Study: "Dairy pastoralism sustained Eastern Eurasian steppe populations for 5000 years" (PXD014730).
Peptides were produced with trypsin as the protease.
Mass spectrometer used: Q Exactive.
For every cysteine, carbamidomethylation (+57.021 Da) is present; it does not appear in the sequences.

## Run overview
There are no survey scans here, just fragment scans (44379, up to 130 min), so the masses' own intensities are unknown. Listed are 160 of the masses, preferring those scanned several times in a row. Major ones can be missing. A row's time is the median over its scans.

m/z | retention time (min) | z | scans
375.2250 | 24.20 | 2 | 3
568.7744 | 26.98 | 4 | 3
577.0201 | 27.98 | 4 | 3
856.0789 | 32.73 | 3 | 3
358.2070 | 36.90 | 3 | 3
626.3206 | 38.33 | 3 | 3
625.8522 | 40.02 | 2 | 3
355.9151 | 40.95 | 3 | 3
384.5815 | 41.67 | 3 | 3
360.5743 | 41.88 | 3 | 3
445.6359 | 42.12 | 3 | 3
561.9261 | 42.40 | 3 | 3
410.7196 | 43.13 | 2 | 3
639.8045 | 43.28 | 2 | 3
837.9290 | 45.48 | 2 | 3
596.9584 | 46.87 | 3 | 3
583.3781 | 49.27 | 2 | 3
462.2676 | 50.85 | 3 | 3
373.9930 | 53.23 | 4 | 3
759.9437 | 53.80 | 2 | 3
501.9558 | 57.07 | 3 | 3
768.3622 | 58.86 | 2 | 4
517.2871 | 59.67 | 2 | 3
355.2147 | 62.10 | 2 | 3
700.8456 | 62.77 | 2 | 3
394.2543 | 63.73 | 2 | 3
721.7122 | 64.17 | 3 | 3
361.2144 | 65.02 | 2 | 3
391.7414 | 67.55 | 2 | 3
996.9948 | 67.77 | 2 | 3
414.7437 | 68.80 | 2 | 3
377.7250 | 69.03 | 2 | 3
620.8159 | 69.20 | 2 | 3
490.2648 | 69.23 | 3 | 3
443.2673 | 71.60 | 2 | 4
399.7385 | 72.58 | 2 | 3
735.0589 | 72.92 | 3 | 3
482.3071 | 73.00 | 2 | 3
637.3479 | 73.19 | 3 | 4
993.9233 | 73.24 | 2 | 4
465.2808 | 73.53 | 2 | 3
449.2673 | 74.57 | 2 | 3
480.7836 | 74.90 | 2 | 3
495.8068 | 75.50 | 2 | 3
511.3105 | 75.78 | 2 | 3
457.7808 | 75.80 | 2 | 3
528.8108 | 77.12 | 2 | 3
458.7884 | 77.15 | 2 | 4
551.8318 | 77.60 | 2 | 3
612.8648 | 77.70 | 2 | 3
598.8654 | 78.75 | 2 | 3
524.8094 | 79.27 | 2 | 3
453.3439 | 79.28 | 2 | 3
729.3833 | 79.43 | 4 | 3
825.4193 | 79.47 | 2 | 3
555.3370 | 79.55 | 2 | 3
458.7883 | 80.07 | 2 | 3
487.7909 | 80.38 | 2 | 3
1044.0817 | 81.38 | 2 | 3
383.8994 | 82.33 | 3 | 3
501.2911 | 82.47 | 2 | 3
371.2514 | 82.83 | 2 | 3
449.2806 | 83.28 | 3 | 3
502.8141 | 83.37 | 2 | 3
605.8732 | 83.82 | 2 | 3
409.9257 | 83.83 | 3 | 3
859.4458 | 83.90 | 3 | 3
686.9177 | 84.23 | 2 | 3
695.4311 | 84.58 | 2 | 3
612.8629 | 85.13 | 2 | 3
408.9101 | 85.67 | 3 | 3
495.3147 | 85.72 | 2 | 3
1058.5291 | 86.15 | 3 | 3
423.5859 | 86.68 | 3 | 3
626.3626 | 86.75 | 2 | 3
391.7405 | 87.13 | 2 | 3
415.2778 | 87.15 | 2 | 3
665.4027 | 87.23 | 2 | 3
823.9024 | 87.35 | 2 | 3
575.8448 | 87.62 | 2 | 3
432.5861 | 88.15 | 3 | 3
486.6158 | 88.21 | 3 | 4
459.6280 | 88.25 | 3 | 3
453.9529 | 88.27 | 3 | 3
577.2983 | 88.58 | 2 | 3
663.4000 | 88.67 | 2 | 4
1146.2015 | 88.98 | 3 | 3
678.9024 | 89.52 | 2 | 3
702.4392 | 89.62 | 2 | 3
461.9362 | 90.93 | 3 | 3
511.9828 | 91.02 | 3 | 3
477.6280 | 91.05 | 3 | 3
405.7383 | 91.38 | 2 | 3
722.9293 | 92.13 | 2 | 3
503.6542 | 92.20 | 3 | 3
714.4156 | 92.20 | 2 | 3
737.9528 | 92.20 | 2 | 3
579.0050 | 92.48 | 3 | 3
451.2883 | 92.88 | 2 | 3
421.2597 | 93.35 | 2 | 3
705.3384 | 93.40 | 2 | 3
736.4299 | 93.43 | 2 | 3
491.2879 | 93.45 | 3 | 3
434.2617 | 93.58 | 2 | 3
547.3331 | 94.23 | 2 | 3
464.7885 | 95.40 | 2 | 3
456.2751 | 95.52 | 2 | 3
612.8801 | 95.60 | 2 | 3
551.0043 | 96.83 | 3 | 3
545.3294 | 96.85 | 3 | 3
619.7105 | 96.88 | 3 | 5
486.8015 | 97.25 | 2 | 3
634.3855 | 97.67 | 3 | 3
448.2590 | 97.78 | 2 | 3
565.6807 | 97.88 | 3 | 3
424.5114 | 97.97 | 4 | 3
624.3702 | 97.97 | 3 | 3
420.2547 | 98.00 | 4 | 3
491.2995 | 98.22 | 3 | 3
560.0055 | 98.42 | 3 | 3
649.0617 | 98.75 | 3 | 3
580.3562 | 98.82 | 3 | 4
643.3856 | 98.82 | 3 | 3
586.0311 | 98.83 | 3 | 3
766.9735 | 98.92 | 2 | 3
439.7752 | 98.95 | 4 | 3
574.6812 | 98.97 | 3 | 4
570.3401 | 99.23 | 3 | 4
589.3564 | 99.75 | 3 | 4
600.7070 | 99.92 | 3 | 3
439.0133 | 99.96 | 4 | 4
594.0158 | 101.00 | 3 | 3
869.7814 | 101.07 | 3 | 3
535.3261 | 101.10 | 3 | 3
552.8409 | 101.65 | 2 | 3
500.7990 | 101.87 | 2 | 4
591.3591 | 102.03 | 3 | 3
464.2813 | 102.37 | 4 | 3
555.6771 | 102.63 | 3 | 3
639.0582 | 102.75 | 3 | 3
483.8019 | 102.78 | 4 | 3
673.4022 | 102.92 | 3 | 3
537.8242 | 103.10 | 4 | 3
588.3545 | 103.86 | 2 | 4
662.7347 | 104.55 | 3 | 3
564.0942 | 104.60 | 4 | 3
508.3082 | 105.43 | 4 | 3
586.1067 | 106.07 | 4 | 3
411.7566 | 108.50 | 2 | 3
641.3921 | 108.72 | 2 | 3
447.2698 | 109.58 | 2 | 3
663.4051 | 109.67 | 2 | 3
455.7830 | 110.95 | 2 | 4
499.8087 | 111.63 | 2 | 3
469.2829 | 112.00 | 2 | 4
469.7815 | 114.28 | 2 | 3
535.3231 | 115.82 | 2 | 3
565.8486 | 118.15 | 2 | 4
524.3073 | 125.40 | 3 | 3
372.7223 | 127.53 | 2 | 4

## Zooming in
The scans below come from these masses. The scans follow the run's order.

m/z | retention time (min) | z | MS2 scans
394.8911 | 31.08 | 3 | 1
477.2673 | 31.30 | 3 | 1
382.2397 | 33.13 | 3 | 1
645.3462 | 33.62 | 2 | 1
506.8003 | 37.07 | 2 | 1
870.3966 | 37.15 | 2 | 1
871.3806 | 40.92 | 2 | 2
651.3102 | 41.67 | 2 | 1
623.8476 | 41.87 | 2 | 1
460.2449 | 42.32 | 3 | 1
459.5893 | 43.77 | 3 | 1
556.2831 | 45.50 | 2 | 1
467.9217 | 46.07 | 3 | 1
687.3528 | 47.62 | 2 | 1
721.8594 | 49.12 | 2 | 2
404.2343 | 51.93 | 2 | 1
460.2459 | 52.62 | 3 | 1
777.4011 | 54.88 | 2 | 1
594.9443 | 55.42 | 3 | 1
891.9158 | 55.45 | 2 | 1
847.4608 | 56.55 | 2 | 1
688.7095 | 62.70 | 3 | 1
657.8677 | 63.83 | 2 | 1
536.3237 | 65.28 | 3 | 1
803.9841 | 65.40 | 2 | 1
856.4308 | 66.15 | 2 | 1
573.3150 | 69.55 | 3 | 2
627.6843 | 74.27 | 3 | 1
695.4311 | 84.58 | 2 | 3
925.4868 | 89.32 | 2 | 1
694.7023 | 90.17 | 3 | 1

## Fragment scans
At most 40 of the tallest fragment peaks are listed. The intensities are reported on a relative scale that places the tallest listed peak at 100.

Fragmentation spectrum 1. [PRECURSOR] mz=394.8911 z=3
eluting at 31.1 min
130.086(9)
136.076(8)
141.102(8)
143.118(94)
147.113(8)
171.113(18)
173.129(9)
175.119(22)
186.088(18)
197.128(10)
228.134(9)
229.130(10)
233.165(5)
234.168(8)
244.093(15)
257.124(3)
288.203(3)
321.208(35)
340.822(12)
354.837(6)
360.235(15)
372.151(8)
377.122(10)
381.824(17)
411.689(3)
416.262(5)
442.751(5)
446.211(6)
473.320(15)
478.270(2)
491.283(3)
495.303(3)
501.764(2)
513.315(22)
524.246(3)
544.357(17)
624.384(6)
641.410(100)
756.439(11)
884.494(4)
Ion assignments:
147.113	y1
360.235	y3
473.320	y4
544.357	y5
641.410	y6
321.208	y6^2
756.439	y7
884.494	y9
442.751	y9^2
478.270	y10^2
171.113	b2
228.134	b3
130.086	y1-NH3
624.384	y6-NH3
524.246	b7-H2O
143.118	a2
186.088	int. GAG
244.093	int. GAD
257.124	int. GAGA
495.303	int. PAIGR
Plausible peptides:
* GLGAGADPAIGRK (confidence 0.99)

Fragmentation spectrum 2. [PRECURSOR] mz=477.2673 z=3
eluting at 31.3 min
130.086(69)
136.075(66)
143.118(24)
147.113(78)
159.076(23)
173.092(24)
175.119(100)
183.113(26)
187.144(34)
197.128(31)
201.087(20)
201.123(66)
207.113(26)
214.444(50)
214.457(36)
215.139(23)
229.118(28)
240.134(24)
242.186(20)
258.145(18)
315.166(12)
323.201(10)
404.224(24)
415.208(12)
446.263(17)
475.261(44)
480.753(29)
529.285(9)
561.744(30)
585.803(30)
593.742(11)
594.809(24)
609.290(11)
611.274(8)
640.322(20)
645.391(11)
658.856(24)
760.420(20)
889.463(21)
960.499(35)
Ion assignments:
147.113	y1
446.263	y4
645.391	y6
323.201	y6^2
760.420	y7
889.463	y8
960.499	y9
480.753	y9^2
594.809	y11^2
658.856	y12^2
242.186	b2
585.803	b11^2
130.086	y1-NH3
315.166	int. DAK
Plausible peptides:
* IKEVAEDAKDAIK (confidence 0.99)

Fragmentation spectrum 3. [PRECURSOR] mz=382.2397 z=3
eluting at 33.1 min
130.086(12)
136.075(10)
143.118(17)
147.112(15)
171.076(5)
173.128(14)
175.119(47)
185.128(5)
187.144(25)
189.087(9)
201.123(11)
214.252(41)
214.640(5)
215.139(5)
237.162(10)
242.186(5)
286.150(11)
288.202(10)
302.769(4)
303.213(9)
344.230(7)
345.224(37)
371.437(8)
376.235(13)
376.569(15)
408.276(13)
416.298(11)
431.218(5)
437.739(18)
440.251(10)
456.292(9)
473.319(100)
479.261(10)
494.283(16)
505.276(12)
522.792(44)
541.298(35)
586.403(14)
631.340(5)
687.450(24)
Ion assignments:
147.112	y1
303.213	y2
416.298	y3
473.319	y4
237.162	y4^2
586.403	y5
687.450	y6
344.230	y6^2
408.276	y7^2
130.086	y1-NH3
456.292	y4-NH3
440.251	b4-H2O
541.298	b5-H2O
189.087	a2
376.235	prec-H2O^3
173.128	int. SL-CO
187.144	int. TL-CO
201.123	int. SL
215.139	int. TL
242.186	int. LK
376.569	prec-H2O^3+i
Plausible peptides:
* ESLKTLGLRK (confidence 0.99)

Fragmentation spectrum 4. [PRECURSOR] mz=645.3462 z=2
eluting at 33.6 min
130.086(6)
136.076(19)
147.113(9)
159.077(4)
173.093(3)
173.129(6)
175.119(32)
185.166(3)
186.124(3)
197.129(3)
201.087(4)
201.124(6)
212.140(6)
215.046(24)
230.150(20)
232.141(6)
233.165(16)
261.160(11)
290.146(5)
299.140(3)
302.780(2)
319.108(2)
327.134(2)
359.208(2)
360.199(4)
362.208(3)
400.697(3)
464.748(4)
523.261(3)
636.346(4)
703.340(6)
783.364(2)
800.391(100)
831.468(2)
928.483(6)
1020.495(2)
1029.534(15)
Ion assignments: none made
Plausible peptides: no reliable match

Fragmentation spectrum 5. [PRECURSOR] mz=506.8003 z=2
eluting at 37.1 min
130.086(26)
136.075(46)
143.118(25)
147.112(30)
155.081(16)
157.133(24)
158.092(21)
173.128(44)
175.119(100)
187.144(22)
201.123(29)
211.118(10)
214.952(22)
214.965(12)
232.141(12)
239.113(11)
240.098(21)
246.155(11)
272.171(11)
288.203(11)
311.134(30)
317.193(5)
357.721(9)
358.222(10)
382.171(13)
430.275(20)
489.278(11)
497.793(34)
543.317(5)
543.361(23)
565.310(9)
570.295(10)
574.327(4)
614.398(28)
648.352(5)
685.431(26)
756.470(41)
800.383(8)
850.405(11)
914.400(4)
Ion assignments:
175.119	y1
246.155	y2
317.193	y3
430.275	y4
543.361	y5
614.398	y6
685.431	y7
756.470	y8
158.092	y1-NH3
239.113	b2-H2O
240.098	b2-NH3
311.134	b3-NH3
382.171	b4-NH3
565.310	b6-H2O
497.793	prec-H2O^2
Plausible peptides:
* QQAAAIIAAR (confidence 0.99)

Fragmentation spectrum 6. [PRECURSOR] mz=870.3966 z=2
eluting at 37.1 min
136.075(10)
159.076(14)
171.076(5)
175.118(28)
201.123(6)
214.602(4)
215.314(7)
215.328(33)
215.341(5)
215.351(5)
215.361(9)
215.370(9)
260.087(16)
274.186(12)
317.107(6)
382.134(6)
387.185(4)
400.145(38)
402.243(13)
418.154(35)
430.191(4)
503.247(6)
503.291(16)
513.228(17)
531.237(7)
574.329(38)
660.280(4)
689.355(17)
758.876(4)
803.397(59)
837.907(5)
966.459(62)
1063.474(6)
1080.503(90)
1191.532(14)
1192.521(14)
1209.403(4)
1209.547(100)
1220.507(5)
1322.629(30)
Ion assignments:
175.118	y1
274.186	y2
402.243	y3
503.291	y4
574.329	y5
689.355	y6
803.397	y7
966.459	y8
1080.503	y9
1209.547	y10
1322.629	y11
159.076	b2
418.154	b5
531.237	b6
660.280	b7
1063.474	y9-NH3
1191.532	y10-H2O
1192.521	y10-NH3
400.145	b5-H2O
513.228	b6-H2O
503.247	a6
260.087	int. SGD
317.107	int. GSGD
136.075	imm Y
Plausible peptides:
* TGSGDIENYNDATQVR (confidence 0.99)

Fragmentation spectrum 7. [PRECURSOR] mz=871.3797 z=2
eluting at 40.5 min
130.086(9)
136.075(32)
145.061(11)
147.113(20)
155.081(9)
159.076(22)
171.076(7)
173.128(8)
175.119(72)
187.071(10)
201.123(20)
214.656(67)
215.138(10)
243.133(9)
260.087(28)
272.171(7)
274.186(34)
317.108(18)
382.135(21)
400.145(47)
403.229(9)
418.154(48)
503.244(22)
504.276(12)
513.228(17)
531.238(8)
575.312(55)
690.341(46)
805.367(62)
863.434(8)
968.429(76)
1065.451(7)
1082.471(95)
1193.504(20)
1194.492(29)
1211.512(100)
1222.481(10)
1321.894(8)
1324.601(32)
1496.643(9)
Against scan 6, this peptide measures about 1.97 Da heavier. The peaks in common include that scan's b2, b5, b6, y1 and y2. Moved by the same mass: that scan's y7 to 805.367, y8 to 968.429, y9 to 1082.471, y10 to 1211.512, y11 to 1324.601.
Ion assignments:
175.119	y1
274.186	y2
403.229	y3
504.276	y4
575.312	y5
690.341	y6
805.367	y7
968.429	y8
1082.471	y9
1211.512	y10
1324.601	y11
1496.643	y13
159.076	b2
418.154	b5
531.238	b6
1065.451	y9-NH3
1193.504	y10-H2O
1194.492	y10-NH3
400.145	b5-H2O
513.228	b6-H2O
503.244	a6
145.061	int. GS
187.071	int. DA
215.138	int. IE-CO
243.133	int. IE
260.087	int. SGD
317.108	int. GSGD
136.075	imm Y
Plausible peptides:
* TGSGDIENYN(deam)DATQ(deam)VR (confidence 0.99)

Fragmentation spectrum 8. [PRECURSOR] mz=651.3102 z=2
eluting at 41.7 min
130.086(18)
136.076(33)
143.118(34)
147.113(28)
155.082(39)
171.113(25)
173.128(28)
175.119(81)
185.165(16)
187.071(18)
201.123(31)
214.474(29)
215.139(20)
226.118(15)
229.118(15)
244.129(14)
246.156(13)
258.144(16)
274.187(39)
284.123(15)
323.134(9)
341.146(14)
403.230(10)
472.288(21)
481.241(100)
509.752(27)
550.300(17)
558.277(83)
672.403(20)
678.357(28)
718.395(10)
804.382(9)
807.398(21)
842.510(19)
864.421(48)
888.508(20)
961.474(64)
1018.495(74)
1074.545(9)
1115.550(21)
Ion assignments:
175.119	y1
274.187	y2
403.230	y3
550.300	y4
678.357	y5
807.398	y6
864.421	y7
961.474	y8
481.241	y8^2
1018.495	y9
509.752	y9^2
1115.550	y10
558.277	y10^2
187.071	b2
284.123	b3
341.146	b4
323.134	b4-H2O
155.082	int. PG
201.123	int. EV-CO
229.118	int. EV
Plausible peptides:
* ADPGPGEQFEVR (confidence 0.99)

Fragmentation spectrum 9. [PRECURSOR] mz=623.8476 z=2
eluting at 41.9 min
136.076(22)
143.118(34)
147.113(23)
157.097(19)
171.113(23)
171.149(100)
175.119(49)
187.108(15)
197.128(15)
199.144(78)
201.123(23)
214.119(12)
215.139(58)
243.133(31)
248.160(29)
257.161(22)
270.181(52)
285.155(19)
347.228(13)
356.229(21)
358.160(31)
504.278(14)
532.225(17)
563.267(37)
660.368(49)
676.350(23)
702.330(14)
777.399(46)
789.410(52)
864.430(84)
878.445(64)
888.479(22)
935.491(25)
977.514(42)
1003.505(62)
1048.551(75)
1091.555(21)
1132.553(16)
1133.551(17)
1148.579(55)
Ion assignments:
147.113	y1
248.160	y2
347.228	y3
777.399	y7
878.445	y8
977.514	y9
1048.551	y10
199.144	b2
270.181	b3
171.149	a2
Plausible peptides:
* VVAVTDTDVVTK (confidence 0.98)

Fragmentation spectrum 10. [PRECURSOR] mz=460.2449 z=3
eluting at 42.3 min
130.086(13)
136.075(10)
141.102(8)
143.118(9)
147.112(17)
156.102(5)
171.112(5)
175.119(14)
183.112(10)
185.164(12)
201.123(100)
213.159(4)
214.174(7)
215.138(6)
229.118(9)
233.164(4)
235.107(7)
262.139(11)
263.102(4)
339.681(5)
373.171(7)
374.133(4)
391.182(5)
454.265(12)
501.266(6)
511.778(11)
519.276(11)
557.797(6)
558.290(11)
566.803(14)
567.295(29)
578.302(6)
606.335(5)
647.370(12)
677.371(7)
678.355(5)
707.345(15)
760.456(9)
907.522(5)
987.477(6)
Ion assignments:
147.112	y1
262.139	y2
391.182	y3
519.276	y4
647.370	y5
760.456	y6
907.522	y7
454.265	y7^2
511.778	y8^2
229.118	b2
130.086	y1-NH3
373.171	y3-H2O
501.266	y4-H2O
566.803	y9-H2O^2
567.295	y9-NH3^2
201.123	a2
235.107	int. N(deam)F-CO
263.102	int. N(deam)F
Plausible peptides:
* DLQN(deam)FLKKEN(deam)K (confidence 0.95)

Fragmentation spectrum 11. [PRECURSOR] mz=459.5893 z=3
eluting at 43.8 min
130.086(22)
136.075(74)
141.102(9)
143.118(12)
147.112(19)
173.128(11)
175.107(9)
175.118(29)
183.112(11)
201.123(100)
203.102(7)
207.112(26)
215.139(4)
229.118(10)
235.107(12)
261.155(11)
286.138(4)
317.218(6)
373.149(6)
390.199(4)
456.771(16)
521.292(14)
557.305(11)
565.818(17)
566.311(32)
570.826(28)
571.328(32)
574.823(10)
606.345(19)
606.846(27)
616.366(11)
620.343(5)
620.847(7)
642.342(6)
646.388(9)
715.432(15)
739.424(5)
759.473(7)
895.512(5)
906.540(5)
Ion assignments:
147.112	y1
261.155	y2
390.199	y3
646.388	y5
759.473	y6
906.540	y7
574.823	y9^2
229.118	b2
130.086	y1-NH3
565.818	y9-H2O^2
566.311	y9-NH3^2
201.123	a2
Plausible peptides:
* DLQNFLKKENK (confidence 0.99)

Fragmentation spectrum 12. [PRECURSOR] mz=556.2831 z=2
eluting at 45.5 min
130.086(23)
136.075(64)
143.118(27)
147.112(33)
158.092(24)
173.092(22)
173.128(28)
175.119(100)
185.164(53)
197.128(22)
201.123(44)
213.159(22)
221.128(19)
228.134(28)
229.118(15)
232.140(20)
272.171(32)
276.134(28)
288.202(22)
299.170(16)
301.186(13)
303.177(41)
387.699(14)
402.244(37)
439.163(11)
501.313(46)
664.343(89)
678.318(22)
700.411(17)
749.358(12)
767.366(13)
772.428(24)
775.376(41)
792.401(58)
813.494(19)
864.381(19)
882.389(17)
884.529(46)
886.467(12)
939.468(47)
Ion assignments:
175.119	y1
232.140	y2
303.177	y3
402.244	y4
501.313	y5
664.343	y6
792.401	y7
939.468	y8
173.092	b2
158.092	y1-NH3
775.376	y7-NH3
228.134	int. VAG
276.134	int. FQ
439.163	int. FQM(diox)
Plausible peptides:
* ATFQM(diox)VVAGR (confidence 0.90)

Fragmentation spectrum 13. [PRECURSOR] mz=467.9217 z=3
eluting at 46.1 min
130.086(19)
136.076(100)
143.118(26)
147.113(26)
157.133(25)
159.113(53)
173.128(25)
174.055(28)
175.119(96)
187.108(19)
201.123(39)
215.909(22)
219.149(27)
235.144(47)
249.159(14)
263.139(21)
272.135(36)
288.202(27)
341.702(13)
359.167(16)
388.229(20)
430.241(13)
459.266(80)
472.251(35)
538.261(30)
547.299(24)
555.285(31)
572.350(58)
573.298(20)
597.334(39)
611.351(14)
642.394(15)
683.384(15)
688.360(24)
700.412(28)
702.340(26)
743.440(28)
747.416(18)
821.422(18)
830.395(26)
Ion assignments:
175.119	y1
388.229	y3
459.266	y4
572.350	y5
700.412	y6
272.135	b2
359.167	b3
472.251	b4
573.298	b5
702.340	b6
830.395	b7
683.384	y6-NH3
555.285	b5-H2O
Plausible peptides:
* RDSITEQLANVR (confidence 0.99)

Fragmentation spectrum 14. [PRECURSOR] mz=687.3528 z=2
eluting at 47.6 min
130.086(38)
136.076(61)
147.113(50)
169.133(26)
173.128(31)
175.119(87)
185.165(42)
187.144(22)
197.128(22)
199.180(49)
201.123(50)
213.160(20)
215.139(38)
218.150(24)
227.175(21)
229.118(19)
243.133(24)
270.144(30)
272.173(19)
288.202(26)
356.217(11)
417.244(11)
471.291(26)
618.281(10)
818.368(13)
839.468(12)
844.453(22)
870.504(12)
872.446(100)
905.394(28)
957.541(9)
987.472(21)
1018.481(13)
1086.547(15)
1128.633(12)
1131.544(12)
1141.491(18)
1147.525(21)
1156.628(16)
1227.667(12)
Ion assignments:
175.119	y1
618.281	y5
818.368	y7
905.394	y8
1018.481	y9
1147.525	y10
227.175	b2
356.217	b3
199.180	a2
Plausible peptides:
* LIELSAEADQQ(deam)R (confidence 0.55)
* LIELSAEADQ(deam)QR (confidence 0.40)

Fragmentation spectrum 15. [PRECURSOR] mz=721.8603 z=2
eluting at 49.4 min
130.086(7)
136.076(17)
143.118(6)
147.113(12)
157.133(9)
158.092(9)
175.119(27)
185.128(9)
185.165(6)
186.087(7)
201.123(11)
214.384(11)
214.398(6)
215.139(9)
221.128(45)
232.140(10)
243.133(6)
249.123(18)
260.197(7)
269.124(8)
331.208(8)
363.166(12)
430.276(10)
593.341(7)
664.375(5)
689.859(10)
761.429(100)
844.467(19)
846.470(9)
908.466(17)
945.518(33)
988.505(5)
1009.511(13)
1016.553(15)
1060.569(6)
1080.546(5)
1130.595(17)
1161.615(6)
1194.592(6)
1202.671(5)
Ion assignments:
175.119	y1
232.140	y2
331.208	y3
430.276	y4
593.341	y5
664.375	y6
761.429	y7
908.466	y8
1009.511	y9
1080.546	y10
1194.592	y11
249.123	b2
363.166	b3
158.092	y1-NH3
844.467	y8-CH4SO
945.518	y9-CH4SO
1016.553	y10-CH4SO
1130.595	y11-CH4SO
221.128	a2
689.859	prec-CH4SO^2
186.087	int. NA
136.076	imm Y
Plausible peptides:
* TFNATM(ox)PAYVVGR (confidence 0.99)

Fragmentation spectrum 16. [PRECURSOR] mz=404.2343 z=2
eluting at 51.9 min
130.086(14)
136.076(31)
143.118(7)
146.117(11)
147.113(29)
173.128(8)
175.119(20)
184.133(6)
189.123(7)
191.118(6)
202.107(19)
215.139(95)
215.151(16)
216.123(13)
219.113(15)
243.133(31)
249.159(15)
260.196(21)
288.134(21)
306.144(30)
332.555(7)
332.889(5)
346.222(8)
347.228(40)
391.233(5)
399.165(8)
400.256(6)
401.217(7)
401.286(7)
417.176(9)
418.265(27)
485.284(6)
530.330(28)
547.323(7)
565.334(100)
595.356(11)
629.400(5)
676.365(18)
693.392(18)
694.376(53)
Ion assignments:
147.113	y1
260.196	y2
347.228	y3
418.265	y4
565.334	y5
694.376	y6
243.133	b2
130.086	y1-NH3
400.256	y4-H2O
547.323	y5-H2O
676.365	y6-H2O
215.139	a2
191.118	int. FA-CO
219.113	int. FA
288.134	int. FAS-H2O
306.144	int. FAS
Plausible peptides:
* LEFASLK (confidence 0.98)

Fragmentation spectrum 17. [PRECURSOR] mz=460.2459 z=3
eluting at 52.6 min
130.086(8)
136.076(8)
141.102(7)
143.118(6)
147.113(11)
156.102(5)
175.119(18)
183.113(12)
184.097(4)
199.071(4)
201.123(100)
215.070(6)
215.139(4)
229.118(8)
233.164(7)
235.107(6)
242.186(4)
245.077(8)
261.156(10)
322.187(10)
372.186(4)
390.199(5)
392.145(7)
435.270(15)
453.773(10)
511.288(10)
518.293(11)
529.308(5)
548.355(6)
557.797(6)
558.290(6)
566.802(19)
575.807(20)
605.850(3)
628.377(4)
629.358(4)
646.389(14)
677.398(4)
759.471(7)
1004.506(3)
Relative to scan 11, the neutral mass is about 1.97 Da heavier. Shared peaks include scan 11's b2, y1, y2, y3, y5 and y6. Moved by the same mass, divided by the ion's charge: scan 11's y9^2 to 575.807.
Ion assignments:
147.113	y1
261.156	y2
390.199	y3
518.293	y4
646.389	y5
759.471	y6
453.773	y7^2
511.288	y8^2
575.807	y9^2
229.118	b2
130.086	y1-NH3
372.186	y3-H2O
628.377	y5-H2O
629.358	y5-NH3
566.802	y9-H2O^2
201.123	a2
242.186	int. LK
245.077	int. Q(deam)N(deam)
392.145	int. Q(deam)N(deam)F
Plausible peptides:
* DLQ(deam)N(deam)FLKKENK (confidence 0.99)

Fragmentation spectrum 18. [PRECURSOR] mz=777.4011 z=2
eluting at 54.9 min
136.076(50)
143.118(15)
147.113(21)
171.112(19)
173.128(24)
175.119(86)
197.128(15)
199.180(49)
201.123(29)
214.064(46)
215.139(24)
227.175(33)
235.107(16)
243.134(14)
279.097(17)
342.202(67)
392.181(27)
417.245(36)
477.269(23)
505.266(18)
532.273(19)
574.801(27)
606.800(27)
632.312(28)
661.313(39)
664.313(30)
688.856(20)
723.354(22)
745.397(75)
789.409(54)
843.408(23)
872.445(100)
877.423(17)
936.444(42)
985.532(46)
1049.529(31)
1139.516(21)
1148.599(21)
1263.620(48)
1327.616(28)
Ion assignments:
175.119	y1
417.245	y3
532.273	y4
661.313	y5
789.409	y6
936.444	y7
1049.529	y8
606.800	y9^2
1327.616	y10
664.313	y10^2
227.175	b2
342.202	b3
505.266	b4
872.445	y7-CH4SO
985.532	y8-CH4SO
1148.599	y9-CH4SO
574.801	y9-CH4SO^2
1263.620	y10-CH4SO
632.312	y10-CH4SO^2
199.180	a2
477.269	a4
745.397	prec-CH4SO^2
215.139	int. IE-CO
243.134	int. IE
279.097	int. DY
392.181	int. LDY
136.076	imm Y
Plausible peptides:
* LLDYLM(ox)KEDIER (confidence 0.99)

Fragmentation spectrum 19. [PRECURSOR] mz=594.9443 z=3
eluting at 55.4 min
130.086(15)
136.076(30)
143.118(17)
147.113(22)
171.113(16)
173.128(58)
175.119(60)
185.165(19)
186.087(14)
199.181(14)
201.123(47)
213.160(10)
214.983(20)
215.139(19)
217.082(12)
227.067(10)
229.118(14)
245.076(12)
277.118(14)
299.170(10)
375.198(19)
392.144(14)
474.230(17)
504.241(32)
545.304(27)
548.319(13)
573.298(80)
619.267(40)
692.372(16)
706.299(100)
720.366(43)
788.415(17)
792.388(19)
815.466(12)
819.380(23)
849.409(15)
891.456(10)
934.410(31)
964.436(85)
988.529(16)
Ion assignments:
175.119	y1
375.198	y3
504.241	y4
619.267	y5
706.299	y6
819.380	y7
934.410	y8
474.230	b4
573.298	b5
720.366	b6
849.409	b7
964.436	b8
545.304	a5
692.372	a6
173.128	int. TV-CO
201.123	int. TV
217.082	int. ES
227.067	int. ED-H2O
229.118	int. DL
245.076	int. ED
277.118	int. FE
392.144	int. FED
Plausible peptides:
* RESTVFEDLSDEAER (confidence 0.99)

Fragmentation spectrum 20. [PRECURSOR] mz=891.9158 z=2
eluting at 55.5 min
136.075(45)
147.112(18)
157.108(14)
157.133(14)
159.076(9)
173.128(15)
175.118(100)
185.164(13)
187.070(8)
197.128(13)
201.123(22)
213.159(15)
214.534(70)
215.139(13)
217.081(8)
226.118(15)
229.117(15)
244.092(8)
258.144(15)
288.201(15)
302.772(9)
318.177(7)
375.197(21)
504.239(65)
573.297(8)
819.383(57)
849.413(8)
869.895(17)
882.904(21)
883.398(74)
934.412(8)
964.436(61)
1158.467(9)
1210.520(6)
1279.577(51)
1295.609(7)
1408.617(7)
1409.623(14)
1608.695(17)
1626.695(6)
The same neutral mass as scan 19, in a different charge state and at about the same time. The peaks in common include that scan's b5, b7, b8, y1, y3, y4, y7 and y8.
Ion assignments:
175.118	y1
375.197	y3
504.239	y4
819.383	y7
934.412	y8
1210.520	y10
1626.695	y14
573.297	b5
849.413	b7
964.436	b8
1279.577	b11
1408.617	b12
1608.695	b14
157.108	y1-H2O
882.904	prec-H2O^2
883.398	prec-NH3^2
173.128	int. TV-CO
201.123	int. TV
217.081	int. ES
229.117	int. DL
Plausible peptides:
* RESTVFEDLSDEAER (confidence 0.99)

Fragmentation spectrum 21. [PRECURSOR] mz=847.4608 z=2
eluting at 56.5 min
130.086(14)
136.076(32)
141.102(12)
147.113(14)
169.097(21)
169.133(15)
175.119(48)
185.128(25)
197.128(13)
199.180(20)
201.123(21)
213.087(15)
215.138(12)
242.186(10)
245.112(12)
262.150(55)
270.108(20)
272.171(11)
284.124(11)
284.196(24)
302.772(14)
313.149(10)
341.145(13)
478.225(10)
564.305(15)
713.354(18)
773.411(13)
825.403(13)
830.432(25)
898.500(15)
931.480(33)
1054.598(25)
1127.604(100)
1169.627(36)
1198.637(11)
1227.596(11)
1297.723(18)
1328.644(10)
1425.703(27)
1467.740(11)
Ion assignments:
175.119	y1
262.150	y2
478.225	y4
773.411	y7
830.432	y8
931.480	y9
1127.604	y11
564.305	y11^2
1198.637	y12
1467.740	y15
284.196	b3
199.180	a2
141.102	int. AP-CO
169.097	int. AP
169.133	int. PV-CO
197.128	int. PV
201.123	int. VT
213.087	int. PD
270.108	int. GPD
284.124	int. PDA
341.145	int. GPDA
Plausible peptides:
* LIGPDAPVTGPVVTDSR (confidence 0.99)

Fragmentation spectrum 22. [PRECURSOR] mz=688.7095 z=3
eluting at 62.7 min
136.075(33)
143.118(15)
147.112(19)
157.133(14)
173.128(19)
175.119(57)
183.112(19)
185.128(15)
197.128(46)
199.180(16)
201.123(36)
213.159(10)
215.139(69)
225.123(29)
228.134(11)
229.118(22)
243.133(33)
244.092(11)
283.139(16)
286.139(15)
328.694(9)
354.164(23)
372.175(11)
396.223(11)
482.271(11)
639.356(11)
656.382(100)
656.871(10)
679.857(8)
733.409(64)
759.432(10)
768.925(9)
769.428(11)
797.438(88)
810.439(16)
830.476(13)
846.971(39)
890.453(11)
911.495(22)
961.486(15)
Ion assignments:
175.119	y1
656.382	y5
328.694	y5^2
733.409	y13^2
768.925	y14^2
797.438	y15^2
846.971	y16^2
911.495	y17^2
243.133	b2
372.175	b3
639.356	y5-NH3
225.123	b2-H2O
354.164	b3-H2O
215.139	a2
173.128	int. TV-CO
183.112	int. TV-H2O
201.123	int. TV
228.134	int. NI
229.118	int. EV
283.139	int. PAN
286.139	int. EVG
396.223	int. PANI
482.271	int. PEVR
769.428	y14^2+i
Plausible peptides:
* ELEVGAPANITVVDPEVRR (confidence 0.90)

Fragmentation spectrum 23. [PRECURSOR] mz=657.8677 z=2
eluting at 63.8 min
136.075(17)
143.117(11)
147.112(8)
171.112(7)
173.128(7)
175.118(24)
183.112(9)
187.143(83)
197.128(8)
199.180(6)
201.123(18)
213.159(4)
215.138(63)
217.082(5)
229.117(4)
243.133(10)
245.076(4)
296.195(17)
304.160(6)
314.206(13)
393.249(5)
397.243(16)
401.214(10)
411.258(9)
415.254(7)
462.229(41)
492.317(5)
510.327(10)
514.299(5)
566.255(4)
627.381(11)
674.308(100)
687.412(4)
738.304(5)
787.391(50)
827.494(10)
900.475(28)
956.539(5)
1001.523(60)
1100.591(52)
Ion assignments:
175.118	y1
304.160	y2
462.229	y4
674.308	y6
787.391	y7
900.475	y8
1001.523	y9
1100.591	y10
215.138	b2
314.206	b3
415.254	b4
197.128	b2-H2O
296.195	b3-H2O
397.243	b4-H2O
510.327	b5-H2O
187.143	a2
173.128	int. VT-CO
183.112	int. VT-H2O
201.123	int. VT
213.159	int. IV
217.082	int. DT
Plausible peptides:
* TIVTLLPDTGER (confidence 0.99)

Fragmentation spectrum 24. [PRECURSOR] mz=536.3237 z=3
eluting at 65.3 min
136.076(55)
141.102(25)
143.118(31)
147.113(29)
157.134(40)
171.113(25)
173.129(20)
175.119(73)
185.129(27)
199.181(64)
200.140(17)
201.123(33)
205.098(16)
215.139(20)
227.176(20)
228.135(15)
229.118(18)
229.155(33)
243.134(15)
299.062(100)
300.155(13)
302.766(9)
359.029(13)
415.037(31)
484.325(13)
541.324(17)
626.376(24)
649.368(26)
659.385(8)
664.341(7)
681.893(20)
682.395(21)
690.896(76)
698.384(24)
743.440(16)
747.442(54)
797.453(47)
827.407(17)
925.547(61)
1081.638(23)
Ion assignments:
229.155	y2
698.384	y6
797.453	y7
925.547	y8
1081.638	y10
541.324	y10^2
626.376	y12^2
690.896	y13^2
747.442	y14^2
227.176	b2
681.893	y13-H2O^2
199.181	a2
143.118	int. GL-CO
171.113	int. GL
215.139	int. LE-CO
228.135	int. GLG
243.134	int. LE
300.155	int. LEG
682.395	y13-H2O^2+i
Plausible peptides:
* ILEGLGVKVDRPTPL (confidence 0.99)

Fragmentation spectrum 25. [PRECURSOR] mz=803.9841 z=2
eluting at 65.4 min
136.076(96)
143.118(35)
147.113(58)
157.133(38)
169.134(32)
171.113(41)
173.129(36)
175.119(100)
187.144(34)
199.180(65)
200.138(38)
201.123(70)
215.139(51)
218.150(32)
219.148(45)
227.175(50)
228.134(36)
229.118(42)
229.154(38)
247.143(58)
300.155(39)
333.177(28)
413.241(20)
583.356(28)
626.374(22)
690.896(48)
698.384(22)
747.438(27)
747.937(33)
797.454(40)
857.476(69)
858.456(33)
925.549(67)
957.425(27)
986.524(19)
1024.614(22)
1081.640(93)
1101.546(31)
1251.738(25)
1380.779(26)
Same neutral mass as scan 24, in a different charge state and at about the same time. The peaks in common include scan 24's y2, y6, y7, y8, y10, y12^2, y13^2 and y14^2.
Ion assignments:
229.154	y2
698.384	y6
797.454	y7
925.549	y8
1081.640	y10
1251.738	y12
626.374	y12^2
1380.779	y13
690.896	y13^2
747.438	y14^2
227.175	b2
413.241	b4
1024.614	b10
199.180	a2
228.134	int. GLG
300.155	int. LEG
747.937	y14^2+i
Plausible peptides:
* ILEGLGVKVDRPTPL (confidence 0.99)

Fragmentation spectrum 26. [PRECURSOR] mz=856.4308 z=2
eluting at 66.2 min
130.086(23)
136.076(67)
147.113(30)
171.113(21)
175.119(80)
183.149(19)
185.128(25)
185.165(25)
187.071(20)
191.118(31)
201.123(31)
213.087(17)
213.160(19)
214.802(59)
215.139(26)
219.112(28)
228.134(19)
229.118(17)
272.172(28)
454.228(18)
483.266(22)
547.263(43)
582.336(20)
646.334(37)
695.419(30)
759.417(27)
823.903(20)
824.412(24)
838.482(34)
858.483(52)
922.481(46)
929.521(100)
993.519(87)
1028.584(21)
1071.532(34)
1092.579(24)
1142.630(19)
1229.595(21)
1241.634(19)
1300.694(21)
Ion assignments:
175.119	y1
272.172	y2
547.263	y5
646.334	y6
759.417	y7
922.481	y8
993.519	y9
1092.579	y10
219.112	b2
483.266	y5-CH4SO
582.336	y6-CH4SO
695.419	y7-CH4SO
858.483	y8-CH4SO
929.521	y9-CH4SO
1028.584	y10-CH4SO
1142.630	y11-CH4SO
1300.694	y13-CH4SO
191.118	a2
228.134	int. VGA
136.076	imm Y
Plausible peptides:
* AFEGTNVAYLVGAM(ox)PR (confidence 0.99)

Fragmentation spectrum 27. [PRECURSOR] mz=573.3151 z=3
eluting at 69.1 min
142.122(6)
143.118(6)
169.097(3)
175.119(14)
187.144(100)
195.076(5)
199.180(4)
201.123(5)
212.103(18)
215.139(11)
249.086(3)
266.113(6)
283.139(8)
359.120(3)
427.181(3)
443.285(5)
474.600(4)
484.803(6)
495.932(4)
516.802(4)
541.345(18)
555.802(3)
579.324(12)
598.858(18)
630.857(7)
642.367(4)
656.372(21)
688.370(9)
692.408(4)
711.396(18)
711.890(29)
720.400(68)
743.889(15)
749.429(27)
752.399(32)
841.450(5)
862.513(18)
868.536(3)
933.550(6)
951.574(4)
Ion assignments:
175.119	y1
443.285	y7^2
516.802	y8^2
630.857	y10^2
688.370	y11^2
752.399	y12^2
215.139	b2
642.367	y5-NH3
868.536	y7-NH3
484.803	y8-CH4SO^2
598.858	y10-CH4SO^2
656.372	y11-CH4SO^2
720.400	y12-CH4SO^2
743.889	y12-NH3^2
187.144	a2
359.120	int. QN(deam)D
Plausible peptides:
* TIQN(deam)DIM(ox)LLQLSRR (confidence 0.90)

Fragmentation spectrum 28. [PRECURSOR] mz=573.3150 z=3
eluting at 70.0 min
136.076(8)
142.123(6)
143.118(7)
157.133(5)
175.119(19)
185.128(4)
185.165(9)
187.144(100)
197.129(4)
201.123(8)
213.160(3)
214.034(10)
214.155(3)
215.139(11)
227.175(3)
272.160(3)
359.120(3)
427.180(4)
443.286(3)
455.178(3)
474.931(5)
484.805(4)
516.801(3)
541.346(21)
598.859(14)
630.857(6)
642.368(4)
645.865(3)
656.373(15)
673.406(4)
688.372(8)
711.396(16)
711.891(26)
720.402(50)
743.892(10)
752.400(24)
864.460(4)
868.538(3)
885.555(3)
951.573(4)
Same precursor as scan 27. The peaks in common include that scan's b2, y1, y7^2, y8^2, y10^2, y11^2 and y12^2.
Ion assignments:
175.119	y1
885.555	y7
443.286	y7^2
516.801	y8^2
630.857	y10^2
688.372	y11^2
752.400	y12^2
215.139	b2
642.368	y5-NH3
868.538	y7-NH3
484.805	y8-CH4SO^2
598.859	y10-CH4SO^2
656.373	y11-CH4SO^2
720.402	y12-CH4SO^2
743.892	y12-NH3^2
197.129	b2-H2O
187.144	a2
201.123	int. LS
227.175	int. LL
359.120	int. QN(deam)D
Plausible peptides:
* TIQN(deam)DIM(ox)LLQLSRR (confidence 0.90)

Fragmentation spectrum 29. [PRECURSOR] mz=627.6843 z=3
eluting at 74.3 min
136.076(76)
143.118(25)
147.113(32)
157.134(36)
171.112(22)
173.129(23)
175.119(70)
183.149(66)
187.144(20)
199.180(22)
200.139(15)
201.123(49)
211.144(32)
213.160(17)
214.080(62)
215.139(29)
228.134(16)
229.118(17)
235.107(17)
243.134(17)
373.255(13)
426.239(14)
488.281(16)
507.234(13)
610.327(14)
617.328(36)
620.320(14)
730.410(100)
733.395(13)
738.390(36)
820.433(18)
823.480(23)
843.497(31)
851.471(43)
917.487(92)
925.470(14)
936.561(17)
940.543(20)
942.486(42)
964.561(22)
Ion assignments:
175.119	y1
507.234	y4
620.320	y5
733.395	y6
820.433	y7
917.487	y8
228.134	b2
610.327	b5
738.390	b6
851.471	b7
426.239	b7^2
964.561	b8
200.139	a2
823.480	a7
936.561	a8
Plausible peptides:
* INRPEQLIPSLLNAM(ox)R (confidence 0.99)

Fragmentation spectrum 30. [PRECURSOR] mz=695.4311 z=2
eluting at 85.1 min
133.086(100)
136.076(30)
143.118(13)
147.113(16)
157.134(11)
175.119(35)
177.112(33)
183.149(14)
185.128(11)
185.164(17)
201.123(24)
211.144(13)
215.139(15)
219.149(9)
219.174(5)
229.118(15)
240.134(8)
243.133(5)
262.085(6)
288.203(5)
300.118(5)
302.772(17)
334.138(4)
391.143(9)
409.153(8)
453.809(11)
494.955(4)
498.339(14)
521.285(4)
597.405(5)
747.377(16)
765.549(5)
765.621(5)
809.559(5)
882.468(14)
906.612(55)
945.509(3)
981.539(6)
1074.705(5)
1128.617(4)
Ion assignments:
175.119	y1
288.203	y2
498.339	y4
597.405	y5
809.559	y7
906.612	y8
453.809	y8^2
1074.705	y10
229.118	b2
201.123	a2
300.118	int. DSP
Plausible peptides:
* LDSPAPLVVPILR (confidence 0.99)

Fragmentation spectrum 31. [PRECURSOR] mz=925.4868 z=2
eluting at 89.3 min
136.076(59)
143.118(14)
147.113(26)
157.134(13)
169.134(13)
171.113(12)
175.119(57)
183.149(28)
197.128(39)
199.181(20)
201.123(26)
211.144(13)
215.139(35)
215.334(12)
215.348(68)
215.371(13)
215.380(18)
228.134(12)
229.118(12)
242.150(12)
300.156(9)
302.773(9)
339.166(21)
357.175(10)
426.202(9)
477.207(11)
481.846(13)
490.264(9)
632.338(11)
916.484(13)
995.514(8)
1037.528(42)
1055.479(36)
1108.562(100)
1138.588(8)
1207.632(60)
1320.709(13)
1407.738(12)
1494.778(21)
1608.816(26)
Ion assignments:
175.119	y1
490.264	y4
632.338	y6
1037.528	y9
1108.562	y10
1207.632	y11
1320.709	y12
1407.738	y13
1494.778	y14
1608.816	y15
242.150	b2
339.166	b3-NH3
426.202	b4-NH3
916.484	prec-H2O^2
143.118	int. VA-CO
171.113	int. VA
201.123	int. SL
228.134	int. LN
229.118	int. EV
136.076	imm Y
Plausible peptides:
* QLNSSLVALYEAASEVR (confidence 0.99)

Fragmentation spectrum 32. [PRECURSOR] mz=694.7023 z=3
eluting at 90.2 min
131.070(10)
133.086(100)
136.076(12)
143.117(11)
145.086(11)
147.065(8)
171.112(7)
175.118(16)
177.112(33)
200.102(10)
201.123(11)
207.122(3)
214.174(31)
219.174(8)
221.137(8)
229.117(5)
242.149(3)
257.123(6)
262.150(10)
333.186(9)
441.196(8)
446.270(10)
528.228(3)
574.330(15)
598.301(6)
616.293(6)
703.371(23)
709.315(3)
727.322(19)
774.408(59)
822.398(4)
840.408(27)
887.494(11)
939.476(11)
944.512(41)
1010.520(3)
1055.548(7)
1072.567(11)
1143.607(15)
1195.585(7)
Ion assignments:
175.118	y1
262.150	y2
333.186	y3
446.270	y4
574.330	y5
703.371	y6
774.408	y7
887.494	y8
944.512	y9
1072.567	y10
1143.607	y11
528.228	b5
727.322	b7
840.408	b8
939.476	b9
1010.520	b10
1195.585	b12
1055.548	y10-NH3
709.315	b7-H2O
822.398	b8-H2O
143.117	int. VA-CO
171.112	int. VA
200.102	int. AQ
201.123	int. DL-CO
229.117	int. DL
242.149	int. QL
257.123	int. AQG
441.196	int. PDLD
Plausible peptides:
* SPDLDAQLVAQGIAEQLASR (confidence 0.99)

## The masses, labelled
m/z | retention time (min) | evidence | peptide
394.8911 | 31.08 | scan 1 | GLGAGADPAIGRK
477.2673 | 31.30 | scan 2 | IKEVAEDAKDAIK
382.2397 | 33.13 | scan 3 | ESLKTLGLRK
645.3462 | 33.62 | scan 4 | no label
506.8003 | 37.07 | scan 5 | QQAAAIIAAR
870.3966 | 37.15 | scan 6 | TGSGDIENYNDATQVR
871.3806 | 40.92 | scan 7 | TGSGDIENYN(deam)DATQ(deam)VR
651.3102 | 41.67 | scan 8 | ADPGPGEQFEVR
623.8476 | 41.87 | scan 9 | VVAVTDTDVVTK
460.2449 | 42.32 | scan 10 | DLQN(deam)FLKKEN(deam)K
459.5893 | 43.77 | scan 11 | DLQNFLKKENK
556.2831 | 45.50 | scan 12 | ATFQM(diox)VVAGR
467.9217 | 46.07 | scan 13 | RDSITEQLANVR
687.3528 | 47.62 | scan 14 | LIELSAEADQQ(deam)R (site uncertain)
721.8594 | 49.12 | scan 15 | TFNATM(ox)PAYVVGR
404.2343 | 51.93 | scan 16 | LEFASLK
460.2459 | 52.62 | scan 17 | DLQ(deam)N(deam)FLKKENK
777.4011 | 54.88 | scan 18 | LLDYLM(ox)KEDIER
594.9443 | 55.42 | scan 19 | RESTVFEDLSDEAER
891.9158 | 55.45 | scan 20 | RESTVFEDLSDEAER
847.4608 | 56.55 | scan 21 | LIGPDAPVTGPVVTDSR
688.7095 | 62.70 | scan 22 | ELEVGAPANITVVDPEVRR
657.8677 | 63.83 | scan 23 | TIVTLLPDTGER
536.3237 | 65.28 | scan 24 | ILEGLGVKVDRPTPL
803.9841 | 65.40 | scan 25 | ILEGLGVKVDRPTPL
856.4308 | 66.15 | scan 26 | AFEGTNVAYLVGAM(ox)PR
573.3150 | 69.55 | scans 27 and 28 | TIQN(deam)DIM(ox)LLQLSRR
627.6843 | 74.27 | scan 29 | INRPEQLIPSLLNAM(ox)R
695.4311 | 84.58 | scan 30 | LDSPAPLVVPILR
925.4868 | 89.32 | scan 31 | QLNSSLVALYEAASEVR
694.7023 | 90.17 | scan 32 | SPDLDAQLVAQGIAEQLASR